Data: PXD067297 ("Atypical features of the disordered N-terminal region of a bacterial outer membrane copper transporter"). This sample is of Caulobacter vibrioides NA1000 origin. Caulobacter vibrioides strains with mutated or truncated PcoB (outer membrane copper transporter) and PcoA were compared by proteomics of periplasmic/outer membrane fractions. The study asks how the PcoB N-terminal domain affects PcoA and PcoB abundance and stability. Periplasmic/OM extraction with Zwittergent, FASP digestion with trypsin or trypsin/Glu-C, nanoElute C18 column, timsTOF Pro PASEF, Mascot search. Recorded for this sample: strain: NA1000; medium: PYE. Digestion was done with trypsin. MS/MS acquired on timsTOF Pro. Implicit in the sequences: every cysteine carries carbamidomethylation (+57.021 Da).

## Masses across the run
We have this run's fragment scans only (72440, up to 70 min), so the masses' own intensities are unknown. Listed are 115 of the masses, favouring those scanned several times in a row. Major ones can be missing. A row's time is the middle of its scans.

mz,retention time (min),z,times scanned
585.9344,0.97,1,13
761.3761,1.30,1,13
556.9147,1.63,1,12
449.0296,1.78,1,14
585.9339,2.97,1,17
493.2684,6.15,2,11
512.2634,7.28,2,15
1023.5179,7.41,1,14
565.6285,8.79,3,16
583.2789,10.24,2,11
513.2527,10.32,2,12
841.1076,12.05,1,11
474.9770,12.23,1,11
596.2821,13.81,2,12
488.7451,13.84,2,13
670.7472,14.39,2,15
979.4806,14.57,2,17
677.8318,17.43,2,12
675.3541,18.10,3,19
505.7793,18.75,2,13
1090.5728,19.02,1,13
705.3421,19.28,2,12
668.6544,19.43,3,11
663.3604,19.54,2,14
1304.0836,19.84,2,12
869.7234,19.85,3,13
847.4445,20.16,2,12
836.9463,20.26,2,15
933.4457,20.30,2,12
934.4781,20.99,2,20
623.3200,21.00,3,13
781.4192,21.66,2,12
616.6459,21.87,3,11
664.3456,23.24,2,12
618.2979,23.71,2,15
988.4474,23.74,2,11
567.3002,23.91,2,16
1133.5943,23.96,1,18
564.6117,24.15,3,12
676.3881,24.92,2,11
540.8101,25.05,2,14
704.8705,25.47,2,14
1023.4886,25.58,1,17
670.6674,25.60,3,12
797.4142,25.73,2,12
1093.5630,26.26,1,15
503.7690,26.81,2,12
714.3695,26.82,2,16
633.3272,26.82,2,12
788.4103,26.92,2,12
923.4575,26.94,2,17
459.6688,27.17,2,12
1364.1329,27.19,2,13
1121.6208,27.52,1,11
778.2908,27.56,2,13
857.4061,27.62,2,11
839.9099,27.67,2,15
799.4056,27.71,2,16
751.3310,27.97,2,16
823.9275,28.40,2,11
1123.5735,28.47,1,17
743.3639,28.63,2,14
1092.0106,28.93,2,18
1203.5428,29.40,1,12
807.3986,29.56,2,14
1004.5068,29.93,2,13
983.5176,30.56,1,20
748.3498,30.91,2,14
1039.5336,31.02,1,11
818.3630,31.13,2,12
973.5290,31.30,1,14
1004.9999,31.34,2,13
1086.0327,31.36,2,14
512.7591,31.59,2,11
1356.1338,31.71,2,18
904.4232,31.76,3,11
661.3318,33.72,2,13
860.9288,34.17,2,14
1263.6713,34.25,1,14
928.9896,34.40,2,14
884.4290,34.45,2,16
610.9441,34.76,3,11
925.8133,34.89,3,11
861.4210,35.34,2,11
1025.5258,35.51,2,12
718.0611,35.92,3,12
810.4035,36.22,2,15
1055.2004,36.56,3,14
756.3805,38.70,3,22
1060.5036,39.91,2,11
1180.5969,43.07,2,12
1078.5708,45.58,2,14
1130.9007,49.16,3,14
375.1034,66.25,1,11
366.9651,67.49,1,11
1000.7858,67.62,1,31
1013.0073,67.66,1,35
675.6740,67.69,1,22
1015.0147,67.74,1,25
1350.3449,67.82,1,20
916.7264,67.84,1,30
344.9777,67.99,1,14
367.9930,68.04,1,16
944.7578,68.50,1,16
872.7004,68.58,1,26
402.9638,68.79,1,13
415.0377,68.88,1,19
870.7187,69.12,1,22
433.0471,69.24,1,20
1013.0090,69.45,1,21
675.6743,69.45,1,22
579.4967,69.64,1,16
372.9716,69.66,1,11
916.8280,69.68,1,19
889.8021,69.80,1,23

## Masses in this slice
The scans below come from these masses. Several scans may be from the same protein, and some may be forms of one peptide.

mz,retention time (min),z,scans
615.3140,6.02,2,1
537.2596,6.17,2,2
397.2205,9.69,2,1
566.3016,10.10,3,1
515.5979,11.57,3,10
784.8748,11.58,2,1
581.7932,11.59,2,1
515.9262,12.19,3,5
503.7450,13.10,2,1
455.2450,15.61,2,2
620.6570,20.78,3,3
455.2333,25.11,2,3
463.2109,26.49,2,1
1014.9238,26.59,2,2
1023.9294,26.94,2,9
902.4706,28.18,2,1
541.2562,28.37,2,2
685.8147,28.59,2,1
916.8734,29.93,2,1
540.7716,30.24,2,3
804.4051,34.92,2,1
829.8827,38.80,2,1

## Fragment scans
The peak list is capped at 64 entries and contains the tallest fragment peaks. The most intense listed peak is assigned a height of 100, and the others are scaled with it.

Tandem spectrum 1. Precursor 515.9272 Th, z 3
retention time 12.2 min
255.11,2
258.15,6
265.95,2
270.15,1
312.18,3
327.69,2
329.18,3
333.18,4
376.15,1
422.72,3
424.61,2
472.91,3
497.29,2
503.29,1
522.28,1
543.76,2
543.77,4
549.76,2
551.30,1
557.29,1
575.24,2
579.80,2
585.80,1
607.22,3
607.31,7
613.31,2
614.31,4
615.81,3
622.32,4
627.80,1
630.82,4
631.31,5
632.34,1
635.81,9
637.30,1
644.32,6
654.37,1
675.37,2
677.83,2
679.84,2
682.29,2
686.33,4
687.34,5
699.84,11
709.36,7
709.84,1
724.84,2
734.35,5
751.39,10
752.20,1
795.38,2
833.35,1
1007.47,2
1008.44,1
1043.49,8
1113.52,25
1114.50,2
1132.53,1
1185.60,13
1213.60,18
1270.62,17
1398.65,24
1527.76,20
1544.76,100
Ranking: {"ERPRPDYEAVGQ(deam)K": "confident, 98%"}
Assigned peaks: 333.18 -> y3, 376.15 -> internal-PDY, 503.29 -> y5, 522.28 -> b4-NH3, 607.31 -> b10²⁺, 614.31 -> y6-H2O, 630.82 -> y11²⁺, 632.34 -> y6, 635.81 -> b11²⁺, 734.35 -> b6-NH3, 751.39 -> b6, 795.38 -> y7, 1007.47 -> y9, 1043.49 -> b8, 1185.60 -> a10, 1213.60 -> b10, 1270.62 -> b11

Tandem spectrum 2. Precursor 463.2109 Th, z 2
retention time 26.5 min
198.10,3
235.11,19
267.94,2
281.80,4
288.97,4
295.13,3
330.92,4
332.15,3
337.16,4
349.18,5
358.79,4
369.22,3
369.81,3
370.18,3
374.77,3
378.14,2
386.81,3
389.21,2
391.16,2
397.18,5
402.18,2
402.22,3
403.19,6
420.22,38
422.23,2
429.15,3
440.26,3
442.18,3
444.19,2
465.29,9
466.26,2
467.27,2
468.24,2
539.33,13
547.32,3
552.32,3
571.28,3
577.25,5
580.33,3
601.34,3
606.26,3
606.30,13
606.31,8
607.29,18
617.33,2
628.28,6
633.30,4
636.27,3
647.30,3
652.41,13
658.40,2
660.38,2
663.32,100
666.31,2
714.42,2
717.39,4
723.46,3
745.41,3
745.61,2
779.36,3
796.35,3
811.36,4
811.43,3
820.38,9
Ranking: {"DFGWASSR": "confident, 98%"}
Assigned peaks: 235.11 -> a2, 349.18 -> y3, 397.18 -> y7-NH3²⁺, 402.18 -> internal-GWAS, 403.19 -> y4-NH3, 420.22 -> y4, 577.25 -> b5, 606.30 -> y5, 663.32 -> y6

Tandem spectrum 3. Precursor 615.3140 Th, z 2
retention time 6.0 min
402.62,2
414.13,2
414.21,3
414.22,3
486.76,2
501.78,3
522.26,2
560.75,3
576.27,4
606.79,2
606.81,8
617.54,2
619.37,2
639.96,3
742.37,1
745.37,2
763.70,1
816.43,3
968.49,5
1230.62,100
Ranking: {"RAADAKEPESR": "probable, 90%"}
Assigned peaks: 414.21 -> b4, 606.81 -> p-NH3²⁺, 742.37 -> b7, 745.37 -> y6, 816.43 -> y7, 968.49 -> b9

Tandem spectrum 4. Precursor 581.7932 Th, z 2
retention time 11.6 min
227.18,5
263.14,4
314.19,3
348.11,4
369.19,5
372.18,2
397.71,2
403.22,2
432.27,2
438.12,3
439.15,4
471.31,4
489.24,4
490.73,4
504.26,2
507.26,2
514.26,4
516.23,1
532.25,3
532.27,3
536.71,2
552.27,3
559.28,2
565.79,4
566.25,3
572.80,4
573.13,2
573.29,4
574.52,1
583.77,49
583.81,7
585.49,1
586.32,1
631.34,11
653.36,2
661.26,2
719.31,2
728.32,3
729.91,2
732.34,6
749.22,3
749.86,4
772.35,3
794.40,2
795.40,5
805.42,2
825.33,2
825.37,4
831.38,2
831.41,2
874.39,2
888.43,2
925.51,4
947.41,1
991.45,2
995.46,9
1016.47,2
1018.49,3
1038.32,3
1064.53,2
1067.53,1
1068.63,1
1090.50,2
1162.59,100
Ranking: {"RPDYEAVGQK": "possible, 60%"}
Assigned peaks: 369.19 -> b3, 397.71 -> y7²⁺, 504.26 -> a4, 532.25 -> b4, 572.80 -> p-H2O²⁺, 573.29 -> p-NH3²⁺, 631.34 -> y6, 732.34 -> b6, 794.40 -> y7, 831.41 -> b7, 888.43 -> b8, 1016.47 -> b9, 1162.59 -> p

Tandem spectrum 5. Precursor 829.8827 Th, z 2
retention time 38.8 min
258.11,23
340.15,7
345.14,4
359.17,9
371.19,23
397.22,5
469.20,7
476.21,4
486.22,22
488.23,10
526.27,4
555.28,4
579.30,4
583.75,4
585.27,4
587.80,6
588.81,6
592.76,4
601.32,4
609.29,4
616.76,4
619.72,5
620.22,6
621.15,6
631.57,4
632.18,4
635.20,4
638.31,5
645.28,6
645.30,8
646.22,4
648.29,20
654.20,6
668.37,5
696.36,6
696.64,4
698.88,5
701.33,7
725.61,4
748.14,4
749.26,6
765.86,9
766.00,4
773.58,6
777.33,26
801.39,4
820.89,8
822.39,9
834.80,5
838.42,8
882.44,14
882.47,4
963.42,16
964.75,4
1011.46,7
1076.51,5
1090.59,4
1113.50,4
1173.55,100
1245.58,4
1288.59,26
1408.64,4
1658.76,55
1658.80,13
Ranking: {"GAELDPLWETADADR": "confident, 99%"}
Assigned peaks: 258.11 -> b3, 371.19 -> b4, 397.22 -> internal-PLW, 476.21 -> y4, 486.22 -> b5, 526.27 -> internal-PLWE, 648.29 -> y6, 696.36 -> b7, 701.33 -> y12²⁺, 765.86 -> y13²⁺, 777.33 -> y7, 801.39 -> y14²⁺, 820.89 -> p-H2O²⁺, 882.44 -> b8, 963.42 -> y8, 1011.46 -> b9, 1076.51 -> y9, 1173.55 -> y10, 1288.59 -> y11, 1658.76 -> p

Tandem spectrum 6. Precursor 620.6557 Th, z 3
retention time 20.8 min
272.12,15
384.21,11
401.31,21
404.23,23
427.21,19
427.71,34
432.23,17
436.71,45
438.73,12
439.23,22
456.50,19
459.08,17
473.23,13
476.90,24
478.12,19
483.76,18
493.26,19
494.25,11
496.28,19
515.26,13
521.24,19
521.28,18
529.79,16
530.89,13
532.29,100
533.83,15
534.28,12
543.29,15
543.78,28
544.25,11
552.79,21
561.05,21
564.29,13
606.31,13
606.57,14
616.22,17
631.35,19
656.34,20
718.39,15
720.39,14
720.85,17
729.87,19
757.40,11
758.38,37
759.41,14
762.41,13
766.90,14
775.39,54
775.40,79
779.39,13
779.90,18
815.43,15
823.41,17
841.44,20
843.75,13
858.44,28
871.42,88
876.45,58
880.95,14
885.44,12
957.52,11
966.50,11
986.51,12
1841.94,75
Ranking: {"VDIERGSNLTGSVQTQR": "confident, 99%"}
Assigned peaks: 404.23 -> y3, 427.21 -> b8-H2O²⁺, 438.73 -> y8²⁺, 483.76 -> b9-H2O²⁺, 515.26 -> y4-NH3, 532.29 -> y4, 534.28 -> b10-H2O²⁺, 543.29 -> b10²⁺, 543.78 -> y10-NH3²⁺, 606.31 -> b12-H2O²⁺, 631.35 -> y5, 656.34 -> b13-NH3²⁺, 718.39 -> y6, 757.40 -> b7, 758.38 -> y7-NH3, 766.90 -> y14²⁺, 775.40 -> y7, 779.39 -> b15²⁺, 779.90 -> b15²⁺ isotope, 858.44 -> y8-H2O, 871.42 -> b8, 876.45 -> y8, 880.95 -> y16²⁺, 966.50 -> b9-H2O

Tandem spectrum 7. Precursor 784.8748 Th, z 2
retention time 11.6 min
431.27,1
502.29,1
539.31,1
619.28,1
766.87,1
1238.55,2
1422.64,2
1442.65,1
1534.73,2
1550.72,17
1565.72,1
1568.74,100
Ranking: {"ERPRPDYEAVGQK with an aluminium ion in place of three protons (+23.958 Da) (unlocalised)": "possible, 40%"}
Assigned peaks: 431.27 -> y4, 502.29 -> y5, 539.31 -> b4, 619.28 -> b10²⁺, 1422.64 -> b12

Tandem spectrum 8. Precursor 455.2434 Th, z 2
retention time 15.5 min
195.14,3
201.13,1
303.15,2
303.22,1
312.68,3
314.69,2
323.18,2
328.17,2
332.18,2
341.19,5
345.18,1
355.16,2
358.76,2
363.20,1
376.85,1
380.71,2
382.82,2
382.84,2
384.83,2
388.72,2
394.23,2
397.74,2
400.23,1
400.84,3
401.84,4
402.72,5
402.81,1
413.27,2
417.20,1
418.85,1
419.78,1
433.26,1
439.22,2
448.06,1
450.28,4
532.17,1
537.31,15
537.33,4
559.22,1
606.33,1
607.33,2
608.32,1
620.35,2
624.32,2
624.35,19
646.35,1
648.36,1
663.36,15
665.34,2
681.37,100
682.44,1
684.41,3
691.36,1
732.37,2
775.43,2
Ranking: {"DLGSSFKR": "confident, 99%"}
Assigned peaks: 201.13 -> a2, 303.22 -> y2, 312.68 -> y5²⁺, 332.18 -> y6-H2O²⁺, 341.19 -> y6²⁺, 345.18 -> internal-LGSS, 355.16 -> b4-H2O, 363.20 -> internal-SFK, 388.72 -> y7-H2O²⁺, 397.74 -> y7²⁺, 433.26 -> y3-NH3, 450.28 -> y3, 537.31 -> y4, 606.33 -> y5-H2O, 624.35 -> y5, 663.36 -> y6-H2O, 681.37 -> y6

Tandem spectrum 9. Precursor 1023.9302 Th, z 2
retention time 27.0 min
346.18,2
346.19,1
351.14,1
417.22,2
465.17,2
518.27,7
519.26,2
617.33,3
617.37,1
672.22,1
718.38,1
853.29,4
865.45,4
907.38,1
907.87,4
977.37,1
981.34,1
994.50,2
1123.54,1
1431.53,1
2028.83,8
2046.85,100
Ranking: {"YADN(deam)GSEDAEEFTVTANGR": "probable, 90%"}
Assigned peaks: 346.18 -> y3, 417.22 -> y4, 465.17 -> b4, 518.27 -> y5, 617.33 -> y6, 718.38 -> y7, 853.29 -> b8, 865.45 -> y8, 994.50 -> y9, 1123.54 -> y10, 2046.85 -> p

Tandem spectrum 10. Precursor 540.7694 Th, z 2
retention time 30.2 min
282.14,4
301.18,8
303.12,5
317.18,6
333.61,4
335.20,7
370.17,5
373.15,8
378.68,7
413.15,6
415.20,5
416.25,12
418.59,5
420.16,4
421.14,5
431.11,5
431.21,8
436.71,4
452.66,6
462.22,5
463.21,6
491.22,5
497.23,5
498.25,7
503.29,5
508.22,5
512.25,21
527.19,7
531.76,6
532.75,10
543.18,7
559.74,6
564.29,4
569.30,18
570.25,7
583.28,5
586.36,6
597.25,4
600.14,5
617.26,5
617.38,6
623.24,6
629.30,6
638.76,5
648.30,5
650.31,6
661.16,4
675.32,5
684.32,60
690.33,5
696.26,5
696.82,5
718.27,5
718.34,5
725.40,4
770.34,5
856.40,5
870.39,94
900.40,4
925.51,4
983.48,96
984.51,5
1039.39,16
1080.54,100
Ranking: {"PLWDAYSTK": "confident, 99%"}
Assigned peaks: 317.18 -> y3-H2O, 335.20 -> y3, 373.15 -> internal-WDA, 498.25 -> y4, 512.25 -> b4, 531.76 -> p-H2O²⁺, 569.30 -> y5, 583.28 -> b5, 684.32 -> y6, 870.39 -> y7, 983.48 -> y8, 1080.54 -> p

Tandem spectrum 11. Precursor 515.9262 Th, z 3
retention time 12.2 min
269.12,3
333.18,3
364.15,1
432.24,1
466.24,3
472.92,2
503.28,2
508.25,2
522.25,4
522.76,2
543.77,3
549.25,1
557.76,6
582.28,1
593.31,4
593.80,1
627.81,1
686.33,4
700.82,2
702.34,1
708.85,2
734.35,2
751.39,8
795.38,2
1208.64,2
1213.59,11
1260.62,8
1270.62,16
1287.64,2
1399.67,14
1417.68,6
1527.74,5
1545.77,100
The same precursor as scan 1 and at about the same time. Recurring here: scan 1's b6, b10, b11, y3, y5 and y7.
Ranking: {"ERPRPDYEAVGQ(deam)K": "confident, 98%"}
Assigned peaks: 269.12 -> b2-NH3, 333.18 -> y3, 364.15 -> internal-YEA, 432.24 -> y4, 466.24 -> internal-PRPD, 503.28 -> y5, 522.25 -> b8²⁺, 549.25 -> b9-NH3²⁺, 557.76 -> b9²⁺, 582.28 -> y10²⁺, 734.35 -> b6-NH3, 751.39 -> b6, 795.38 -> y7, 1213.59 -> b10, 1260.62 -> y11, 1270.62 -> b11, 1399.67 -> b12, 1545.77 -> p

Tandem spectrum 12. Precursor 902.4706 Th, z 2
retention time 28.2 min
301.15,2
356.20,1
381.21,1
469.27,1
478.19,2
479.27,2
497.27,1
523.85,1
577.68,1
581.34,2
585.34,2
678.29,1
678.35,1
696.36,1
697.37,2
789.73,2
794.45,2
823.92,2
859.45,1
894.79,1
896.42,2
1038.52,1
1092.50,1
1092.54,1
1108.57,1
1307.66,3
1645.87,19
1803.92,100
Ranking: {"SAPQLAQAQDLGSSFKR": "probable, 85%"}
Assigned peaks: 469.27 -> a5, 479.27 -> b5-H2O, 497.27 -> b5, 678.35 -> b7-H2O, 696.36 -> b7, 794.45 -> y7, 1108.57 -> y10, 1307.66 -> y12, 1645.87 -> y15, 1803.92 -> p

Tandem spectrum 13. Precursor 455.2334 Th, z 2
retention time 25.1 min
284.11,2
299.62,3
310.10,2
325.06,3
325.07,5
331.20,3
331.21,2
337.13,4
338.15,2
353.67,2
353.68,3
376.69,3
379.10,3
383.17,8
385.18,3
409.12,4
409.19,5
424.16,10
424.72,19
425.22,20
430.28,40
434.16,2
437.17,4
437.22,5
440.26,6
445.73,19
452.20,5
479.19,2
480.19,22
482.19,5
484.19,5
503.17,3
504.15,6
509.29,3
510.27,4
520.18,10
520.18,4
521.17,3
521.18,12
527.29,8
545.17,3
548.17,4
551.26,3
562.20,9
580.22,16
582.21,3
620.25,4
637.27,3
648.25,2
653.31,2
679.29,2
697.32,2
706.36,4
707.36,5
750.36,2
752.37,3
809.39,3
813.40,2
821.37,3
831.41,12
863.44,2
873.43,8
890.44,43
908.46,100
Ranking: no confident match

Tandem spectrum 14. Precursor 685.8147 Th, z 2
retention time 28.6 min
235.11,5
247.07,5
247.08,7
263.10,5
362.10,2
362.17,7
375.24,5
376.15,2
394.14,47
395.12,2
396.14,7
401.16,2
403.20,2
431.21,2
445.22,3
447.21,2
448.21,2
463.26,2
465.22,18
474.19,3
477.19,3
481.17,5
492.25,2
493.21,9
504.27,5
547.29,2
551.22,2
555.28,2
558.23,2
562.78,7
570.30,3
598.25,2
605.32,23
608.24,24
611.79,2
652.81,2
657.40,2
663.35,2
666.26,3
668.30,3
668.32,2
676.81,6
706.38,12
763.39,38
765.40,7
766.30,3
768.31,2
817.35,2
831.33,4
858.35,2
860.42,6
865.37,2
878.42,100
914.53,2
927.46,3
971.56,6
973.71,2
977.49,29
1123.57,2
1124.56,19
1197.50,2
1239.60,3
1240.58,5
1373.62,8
Ranking: {"MDFVDGTTETVR": "confident, 99%"}
Assigned peaks: 247.07 -> b2, 263.10 -> internal-DF, 362.17 -> internal-DFV, 375.24 -> y3, 394.14 -> b3, 431.21 -> internal-TETV, 465.22 -> a4, 493.21 -> b4, 504.27 -> y4, 562.78 -> y10²⁺, 605.32 -> y5, 608.24 -> b5, 611.79 -> y11-NH3²⁺, 676.81 -> p-H2O²⁺, 706.38 -> y6, 763.39 -> y7, 766.30 -> b7, 860.42 -> y8-H2O, 878.42 -> y8, 977.49 -> y9, 1124.56 -> y10, 1239.60 -> y11

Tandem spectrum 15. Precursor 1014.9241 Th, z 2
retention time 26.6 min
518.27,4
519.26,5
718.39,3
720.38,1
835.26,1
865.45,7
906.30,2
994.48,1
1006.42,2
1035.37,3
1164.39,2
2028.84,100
Ranking: {"YADN(-nh3)GSEDAEEFTVTANGR": "unlikely, 35%"}
Assigned peaks: 518.27 -> y5, 718.39 -> y7, 865.45 -> y8, 906.30 -> b9, 994.48 -> y9, 1006.42 -> p-NH3²⁺, 1035.37 -> b10, 1164.39 -> b11, 2028.84 -> p

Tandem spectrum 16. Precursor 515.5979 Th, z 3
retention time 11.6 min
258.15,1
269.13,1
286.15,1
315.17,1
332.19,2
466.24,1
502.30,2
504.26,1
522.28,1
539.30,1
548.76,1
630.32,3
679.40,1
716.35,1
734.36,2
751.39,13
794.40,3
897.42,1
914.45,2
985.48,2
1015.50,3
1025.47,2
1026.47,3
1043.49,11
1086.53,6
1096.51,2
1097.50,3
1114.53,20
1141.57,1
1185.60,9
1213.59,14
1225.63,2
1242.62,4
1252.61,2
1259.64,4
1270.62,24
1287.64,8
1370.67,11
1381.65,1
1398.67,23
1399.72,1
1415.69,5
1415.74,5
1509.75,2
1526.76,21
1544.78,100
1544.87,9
Compared with scan 11, this peptide measures about 0.98 Da lighter. Shared peaks include that scan's b6, b10 and b11. Shifted by that mass: that scan's b12 to 1398.67, y3 to 332.19, y5 to 502.30, y7 to 794.40, y11 to 1259.64.
Ranking: {"ERPRPDYEAVGQK": "confident, 99%"}
Assigned peaks: 258.15 -> y2-NH3, 269.13 -> b2-NH3, 286.15 -> b2, 315.17 -> y3-NH3, 332.19 -> y3, 466.24 -> internal-PRPD, 502.30 -> y5, 522.28 -> b4-NH3, 539.30 -> b4, 548.76 -> b9-H2O²⁺, 630.32 -> y11²⁺, 734.36 -> b6-NH3, 751.39 -> b6, 794.40 -> y7, 897.42 -> b7-NH3, 914.45 -> b7, 1015.50 -> a8, 1026.47 -> b8-NH3, 1043.49 -> b8, 1086.53 -> a9, 1096.51 -> b9-H2O, 1097.50 -> b9-NH3, 1114.53 -> b9, 1185.60 -> a10, 1213.59 -> b10, 1242.62 -> y11-NH3, 1252.61 -> b11-H2O, 1259.64 -> y11, 1270.62 -> b11, 1370.67 -> a12, 1381.65 -> b12-NH3, 1398.67 -> b12, 1415.74 -> y12, 1544.78 -> p

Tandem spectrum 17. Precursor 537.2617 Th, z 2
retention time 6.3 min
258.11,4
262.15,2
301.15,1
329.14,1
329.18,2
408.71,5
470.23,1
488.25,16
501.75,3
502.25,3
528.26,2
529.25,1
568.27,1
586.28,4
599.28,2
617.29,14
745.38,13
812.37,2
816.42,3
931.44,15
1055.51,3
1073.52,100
Relative to scan 3, this peptide measures about 156.10 Da lighter. The peaks in common include scan 3's y6 and y7. Shifted by that mass: that scan's b4 to 258.11 (b3 here), b7 to 586.28 (b6 here), b9 to 812.37 (b8 here).
Ranking: {"AADAKEPESR": "confident, 99%"}
Assigned peaks: 258.11 -> b3, 262.15 -> y2, 301.15 -> a4, 329.14 -> b4, 329.18 -> internal-AKE, 408.71 -> y7²⁺, 470.23 -> y4-H2O, 488.25 -> y4, 501.75 -> y9²⁺, 528.26 -> p-H2O²⁺, 568.27 -> b6-H2O, 586.28 -> b6, 599.28 -> y5-H2O, 617.29 -> y5, 745.38 -> y6, 812.37 -> b8, 816.42 -> y7, 931.44 -> y8, 1073.52 -> p

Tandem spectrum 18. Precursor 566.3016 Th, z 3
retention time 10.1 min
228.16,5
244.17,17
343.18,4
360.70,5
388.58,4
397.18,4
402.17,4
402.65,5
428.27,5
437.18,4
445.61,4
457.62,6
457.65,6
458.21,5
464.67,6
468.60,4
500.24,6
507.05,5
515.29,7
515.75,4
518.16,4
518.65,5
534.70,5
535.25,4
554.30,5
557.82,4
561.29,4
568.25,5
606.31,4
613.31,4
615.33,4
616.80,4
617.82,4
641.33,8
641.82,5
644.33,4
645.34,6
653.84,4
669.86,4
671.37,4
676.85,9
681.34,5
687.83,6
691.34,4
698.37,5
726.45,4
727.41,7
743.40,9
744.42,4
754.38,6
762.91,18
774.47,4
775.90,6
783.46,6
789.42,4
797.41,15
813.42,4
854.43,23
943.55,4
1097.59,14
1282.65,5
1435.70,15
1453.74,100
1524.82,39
Ranking: {"TAANNKGPTVVERDPK": "confident, 99%"}
Assigned peaks: 244.17 -> y2, 500.24 -> internal-VERD, 515.29 -> y4, 644.33 -> y5, 669.86 -> b13²⁺, 727.41 -> y13²⁺, 743.40 -> y6, 754.38 -> b8, 762.91 -> y14²⁺, 775.90 -> b15²⁺, 789.42 -> y15-H2O²⁺, 1097.59 -> y10, 1435.70 -> b14-H2O, 1453.74 -> b14, 1524.82 -> y14

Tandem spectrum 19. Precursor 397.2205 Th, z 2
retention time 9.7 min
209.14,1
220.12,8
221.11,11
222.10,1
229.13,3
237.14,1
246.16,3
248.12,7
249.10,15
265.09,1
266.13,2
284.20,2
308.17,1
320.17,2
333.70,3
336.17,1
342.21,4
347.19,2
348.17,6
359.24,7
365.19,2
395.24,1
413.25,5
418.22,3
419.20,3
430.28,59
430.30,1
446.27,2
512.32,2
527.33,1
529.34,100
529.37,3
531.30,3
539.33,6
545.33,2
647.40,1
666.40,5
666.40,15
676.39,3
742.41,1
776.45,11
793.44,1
Ranking: {"EHPLAAR": "probable, 85%"}
Assigned peaks: 229.13 -> y2-NH3, 246.16 -> y2, 249.10 -> b2-H2O, 336.17 -> a3, 413.25 -> y4-NH3, 430.28 -> y4, 527.33 -> y5

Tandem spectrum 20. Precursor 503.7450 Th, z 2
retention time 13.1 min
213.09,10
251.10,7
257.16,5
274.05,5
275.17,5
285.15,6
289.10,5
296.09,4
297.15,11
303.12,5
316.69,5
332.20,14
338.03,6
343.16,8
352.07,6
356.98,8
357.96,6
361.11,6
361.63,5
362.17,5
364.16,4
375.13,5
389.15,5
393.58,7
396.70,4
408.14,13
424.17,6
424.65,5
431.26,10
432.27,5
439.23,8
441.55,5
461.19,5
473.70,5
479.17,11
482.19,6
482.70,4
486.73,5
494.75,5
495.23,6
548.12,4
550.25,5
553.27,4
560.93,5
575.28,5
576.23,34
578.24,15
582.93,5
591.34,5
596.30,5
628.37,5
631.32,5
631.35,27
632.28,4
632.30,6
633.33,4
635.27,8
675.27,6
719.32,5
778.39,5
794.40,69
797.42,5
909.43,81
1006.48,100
Against scan 16, the neutral mass is about 538.30 Da lighter. The peaks in common include that scan's y3 and y7. Moved by the same mass: scan 16's b6 to 213.09 (b2 here), b9 to 576.23 (b5 here).
Ranking: {"PDYEAVGQK": "confident, 99%"}
Assigned peaks: 213.09 -> b2, 257.16 -> y2-H2O, 275.17 -> y2, 285.15 -> internal-VGQ, 332.20 -> y3, 408.14 -> internal-DYE, 431.26 -> y4, 479.17 -> internal-DYEA, 494.75 -> p-H2O²⁺, 495.23 -> p-NH3²⁺, 576.23 -> b5, 631.35 -> y6, 794.40 -> y7, 909.43 -> y8, 1006.48 -> p

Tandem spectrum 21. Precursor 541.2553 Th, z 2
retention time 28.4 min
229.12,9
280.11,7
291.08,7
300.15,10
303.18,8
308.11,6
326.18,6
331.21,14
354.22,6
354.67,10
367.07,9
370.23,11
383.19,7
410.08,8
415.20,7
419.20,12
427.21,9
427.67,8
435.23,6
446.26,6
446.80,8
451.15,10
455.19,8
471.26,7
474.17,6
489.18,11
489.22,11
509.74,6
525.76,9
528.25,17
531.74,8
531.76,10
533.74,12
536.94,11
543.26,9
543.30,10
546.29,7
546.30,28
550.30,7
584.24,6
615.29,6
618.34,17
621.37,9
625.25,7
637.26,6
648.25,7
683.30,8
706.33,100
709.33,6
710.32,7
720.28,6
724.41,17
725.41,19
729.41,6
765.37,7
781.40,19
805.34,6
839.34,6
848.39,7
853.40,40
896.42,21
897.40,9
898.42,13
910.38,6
Ranking: {"DLFCTNGVR": "confident, 99%"}
Assigned peaks: 229.12 -> b2, 331.21 -> y3, 427.21 -> y7²⁺, 546.30 -> y5, 637.26 -> b5, 706.33 -> y6, 853.40 -> y7

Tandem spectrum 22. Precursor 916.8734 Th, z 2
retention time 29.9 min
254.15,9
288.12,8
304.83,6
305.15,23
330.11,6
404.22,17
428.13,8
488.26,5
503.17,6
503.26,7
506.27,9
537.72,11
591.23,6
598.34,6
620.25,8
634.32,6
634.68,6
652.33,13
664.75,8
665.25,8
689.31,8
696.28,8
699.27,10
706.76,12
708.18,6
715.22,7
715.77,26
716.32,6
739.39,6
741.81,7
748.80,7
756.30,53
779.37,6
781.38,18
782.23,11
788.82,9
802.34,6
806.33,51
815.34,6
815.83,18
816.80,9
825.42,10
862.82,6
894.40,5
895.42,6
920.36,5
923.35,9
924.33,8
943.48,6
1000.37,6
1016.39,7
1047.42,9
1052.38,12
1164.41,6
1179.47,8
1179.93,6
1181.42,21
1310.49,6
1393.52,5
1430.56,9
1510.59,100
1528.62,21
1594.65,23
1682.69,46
Ranking: {"YADNGSEDAEEFTVTAN": "probable, 85%"}
Assigned peaks: 288.12 -> y3-NH3, 305.15 -> y3, 404.22 -> y4, 634.32 -> y6-H2O, 652.33 -> y6, 781.38 -> y7, 923.35 -> b9, 1052.38 -> b10, 1164.41 -> b11-NH3, 1181.42 -> b11, 1310.49 -> b12-H2O, 1510.59 -> b14-H2O, 1528.62 -> b14, 1682.69 -> b16-H2O

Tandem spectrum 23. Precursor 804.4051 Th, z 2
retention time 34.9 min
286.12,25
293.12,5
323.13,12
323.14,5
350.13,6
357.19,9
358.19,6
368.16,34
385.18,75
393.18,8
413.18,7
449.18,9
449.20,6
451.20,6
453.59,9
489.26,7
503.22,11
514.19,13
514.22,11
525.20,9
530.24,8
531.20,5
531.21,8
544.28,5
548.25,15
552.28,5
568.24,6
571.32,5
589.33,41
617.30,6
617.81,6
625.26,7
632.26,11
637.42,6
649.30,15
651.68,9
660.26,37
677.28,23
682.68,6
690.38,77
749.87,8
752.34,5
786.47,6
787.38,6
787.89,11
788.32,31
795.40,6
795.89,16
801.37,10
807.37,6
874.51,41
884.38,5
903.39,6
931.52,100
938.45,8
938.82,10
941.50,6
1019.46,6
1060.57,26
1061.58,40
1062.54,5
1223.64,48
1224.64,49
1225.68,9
Ranking: {"GNNVYEGAITPMTLK": "confident, 99%"}
Assigned peaks: 286.12 -> b3, 293.12 -> internal-YE, 350.13 -> internal-YEG, 357.19 -> a4, 368.16 -> b4-NH3, 385.18 -> b4, 449.20 -> internal-VYEG, 530.24 -> b5-H2O, 531.21 -> b5-NH3, 548.25 -> b5, 571.32 -> y5-H2O, 589.33 -> y5, 649.30 -> a6, 660.26 -> b6-NH3, 677.28 -> b6, 690.38 -> y6, 788.32 -> b8-NH3, 795.40 -> p-H2O²⁺, 795.89 -> p-NH3²⁺, 874.51 -> y8, 931.52 -> y9, 1019.46 -> b10, 1060.57 -> y10, 1223.64 -> y11, 1224.64 -> y11 isotope

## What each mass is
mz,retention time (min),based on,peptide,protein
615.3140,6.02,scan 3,RAADAKEPESR,Membrane alanine aminopeptidase (A0A0H3C5Y0)
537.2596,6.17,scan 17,AADAKEPESR,Membrane alanine aminopeptidase (A0A0H3C5Y0)
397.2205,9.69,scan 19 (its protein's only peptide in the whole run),EHPLAAR,Probable branched-chain-amino-acid aminotransferase (A0A0H3CDT0) (rests on one peptide)
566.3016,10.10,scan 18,TAANNKGPTVVERDPK,Membrane alanine aminopeptidase (A0A0H3C5Y0)
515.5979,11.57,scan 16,ERPRPDYEAVGQK,Beta-barrel porin type 2 (A0A0H3C3X1)
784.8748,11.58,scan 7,ERPRPDYEAVGQK with an aluminium ion in place of three protons (+23.958 Da) (unlocalised) (only a guess),"Beta-barrel porin type 2 (A0A0H3C3X1), if the peptide is right"
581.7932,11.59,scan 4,RPDYEAVGQK (uncertain),"Beta-barrel porin type 2 (A0A0H3C3X1), if the peptide is right"
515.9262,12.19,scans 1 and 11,ERPRPDYEAVGQ(deam)K,Beta-barrel porin type 2 (A0A0H3C3X1)
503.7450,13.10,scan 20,PDYEAVGQK,Beta-barrel porin type 2 (A0A0H3C3X1)
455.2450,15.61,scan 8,DLGSSFKR,Beta-barrel porin type 2 (A0A0H3C3X1)
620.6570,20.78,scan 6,VDIERGSNLTGSVQTQR,Beta-barrel porin type 2 (A0A0H3C3X1)
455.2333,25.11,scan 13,unassigned,-
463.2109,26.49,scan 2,DFGWASSR,Membrane alanine aminopeptidase (A0A0H3C5Y0)
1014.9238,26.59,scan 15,YADN(-nh3)GSEDAEEFTVTANGR (only a guess),"Beta-barrel porin type 2 (A0A0H3C3X1), if the peptide is right"
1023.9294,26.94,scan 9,YADN(deam)GSEDAEEFTVTANGR,Beta-barrel porin type 2 (A0A0H3C3X1)
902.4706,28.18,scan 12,SAPQLAQAQDLGSSFKR,Beta-barrel porin type 2 (A0A0H3C3X1)
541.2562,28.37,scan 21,DLFCTNGVR,gatA
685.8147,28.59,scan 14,MDFVDGTTETVR,Membrane alanine aminopeptidase (A0A0H3C5Y0)
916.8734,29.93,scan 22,YADNGSEDAEEFTVTAN,Beta-barrel porin type 2 (A0A0H3C3X1)
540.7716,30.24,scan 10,PLWDAYSTK,Membrane alanine aminopeptidase (A0A0H3C5Y0)
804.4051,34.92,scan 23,GNNVYEGAITPMTLK,Membrane alanine aminopeptidase (A0A0H3C5Y0)
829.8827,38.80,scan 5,GAELDPLWETADADR,Membrane alanine aminopeptidase (A0A0H3C5Y0)

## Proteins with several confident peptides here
- Scans 1, 6, 8, 9, 11, 12, 16, 20 and 22: 7 peptides of Beta-barrel porin type 2 (CCNA_00162, A0A0H3C3X1). These scans cover residues 16-32, 40-52 and 113-148 of its 422 residues. Scans 4, 7 and 15 may belong here too.
- Scans 2, 3, 5, 10, 14, 17, 18 and 23: 8 peptides of Membrane alanine aminopeptidase (CCNA_01202, A0A0H3C5Y0). These scans cover residues 331-338, 371-379, 617-643, 704-715 and 740-769 of its 807 residues.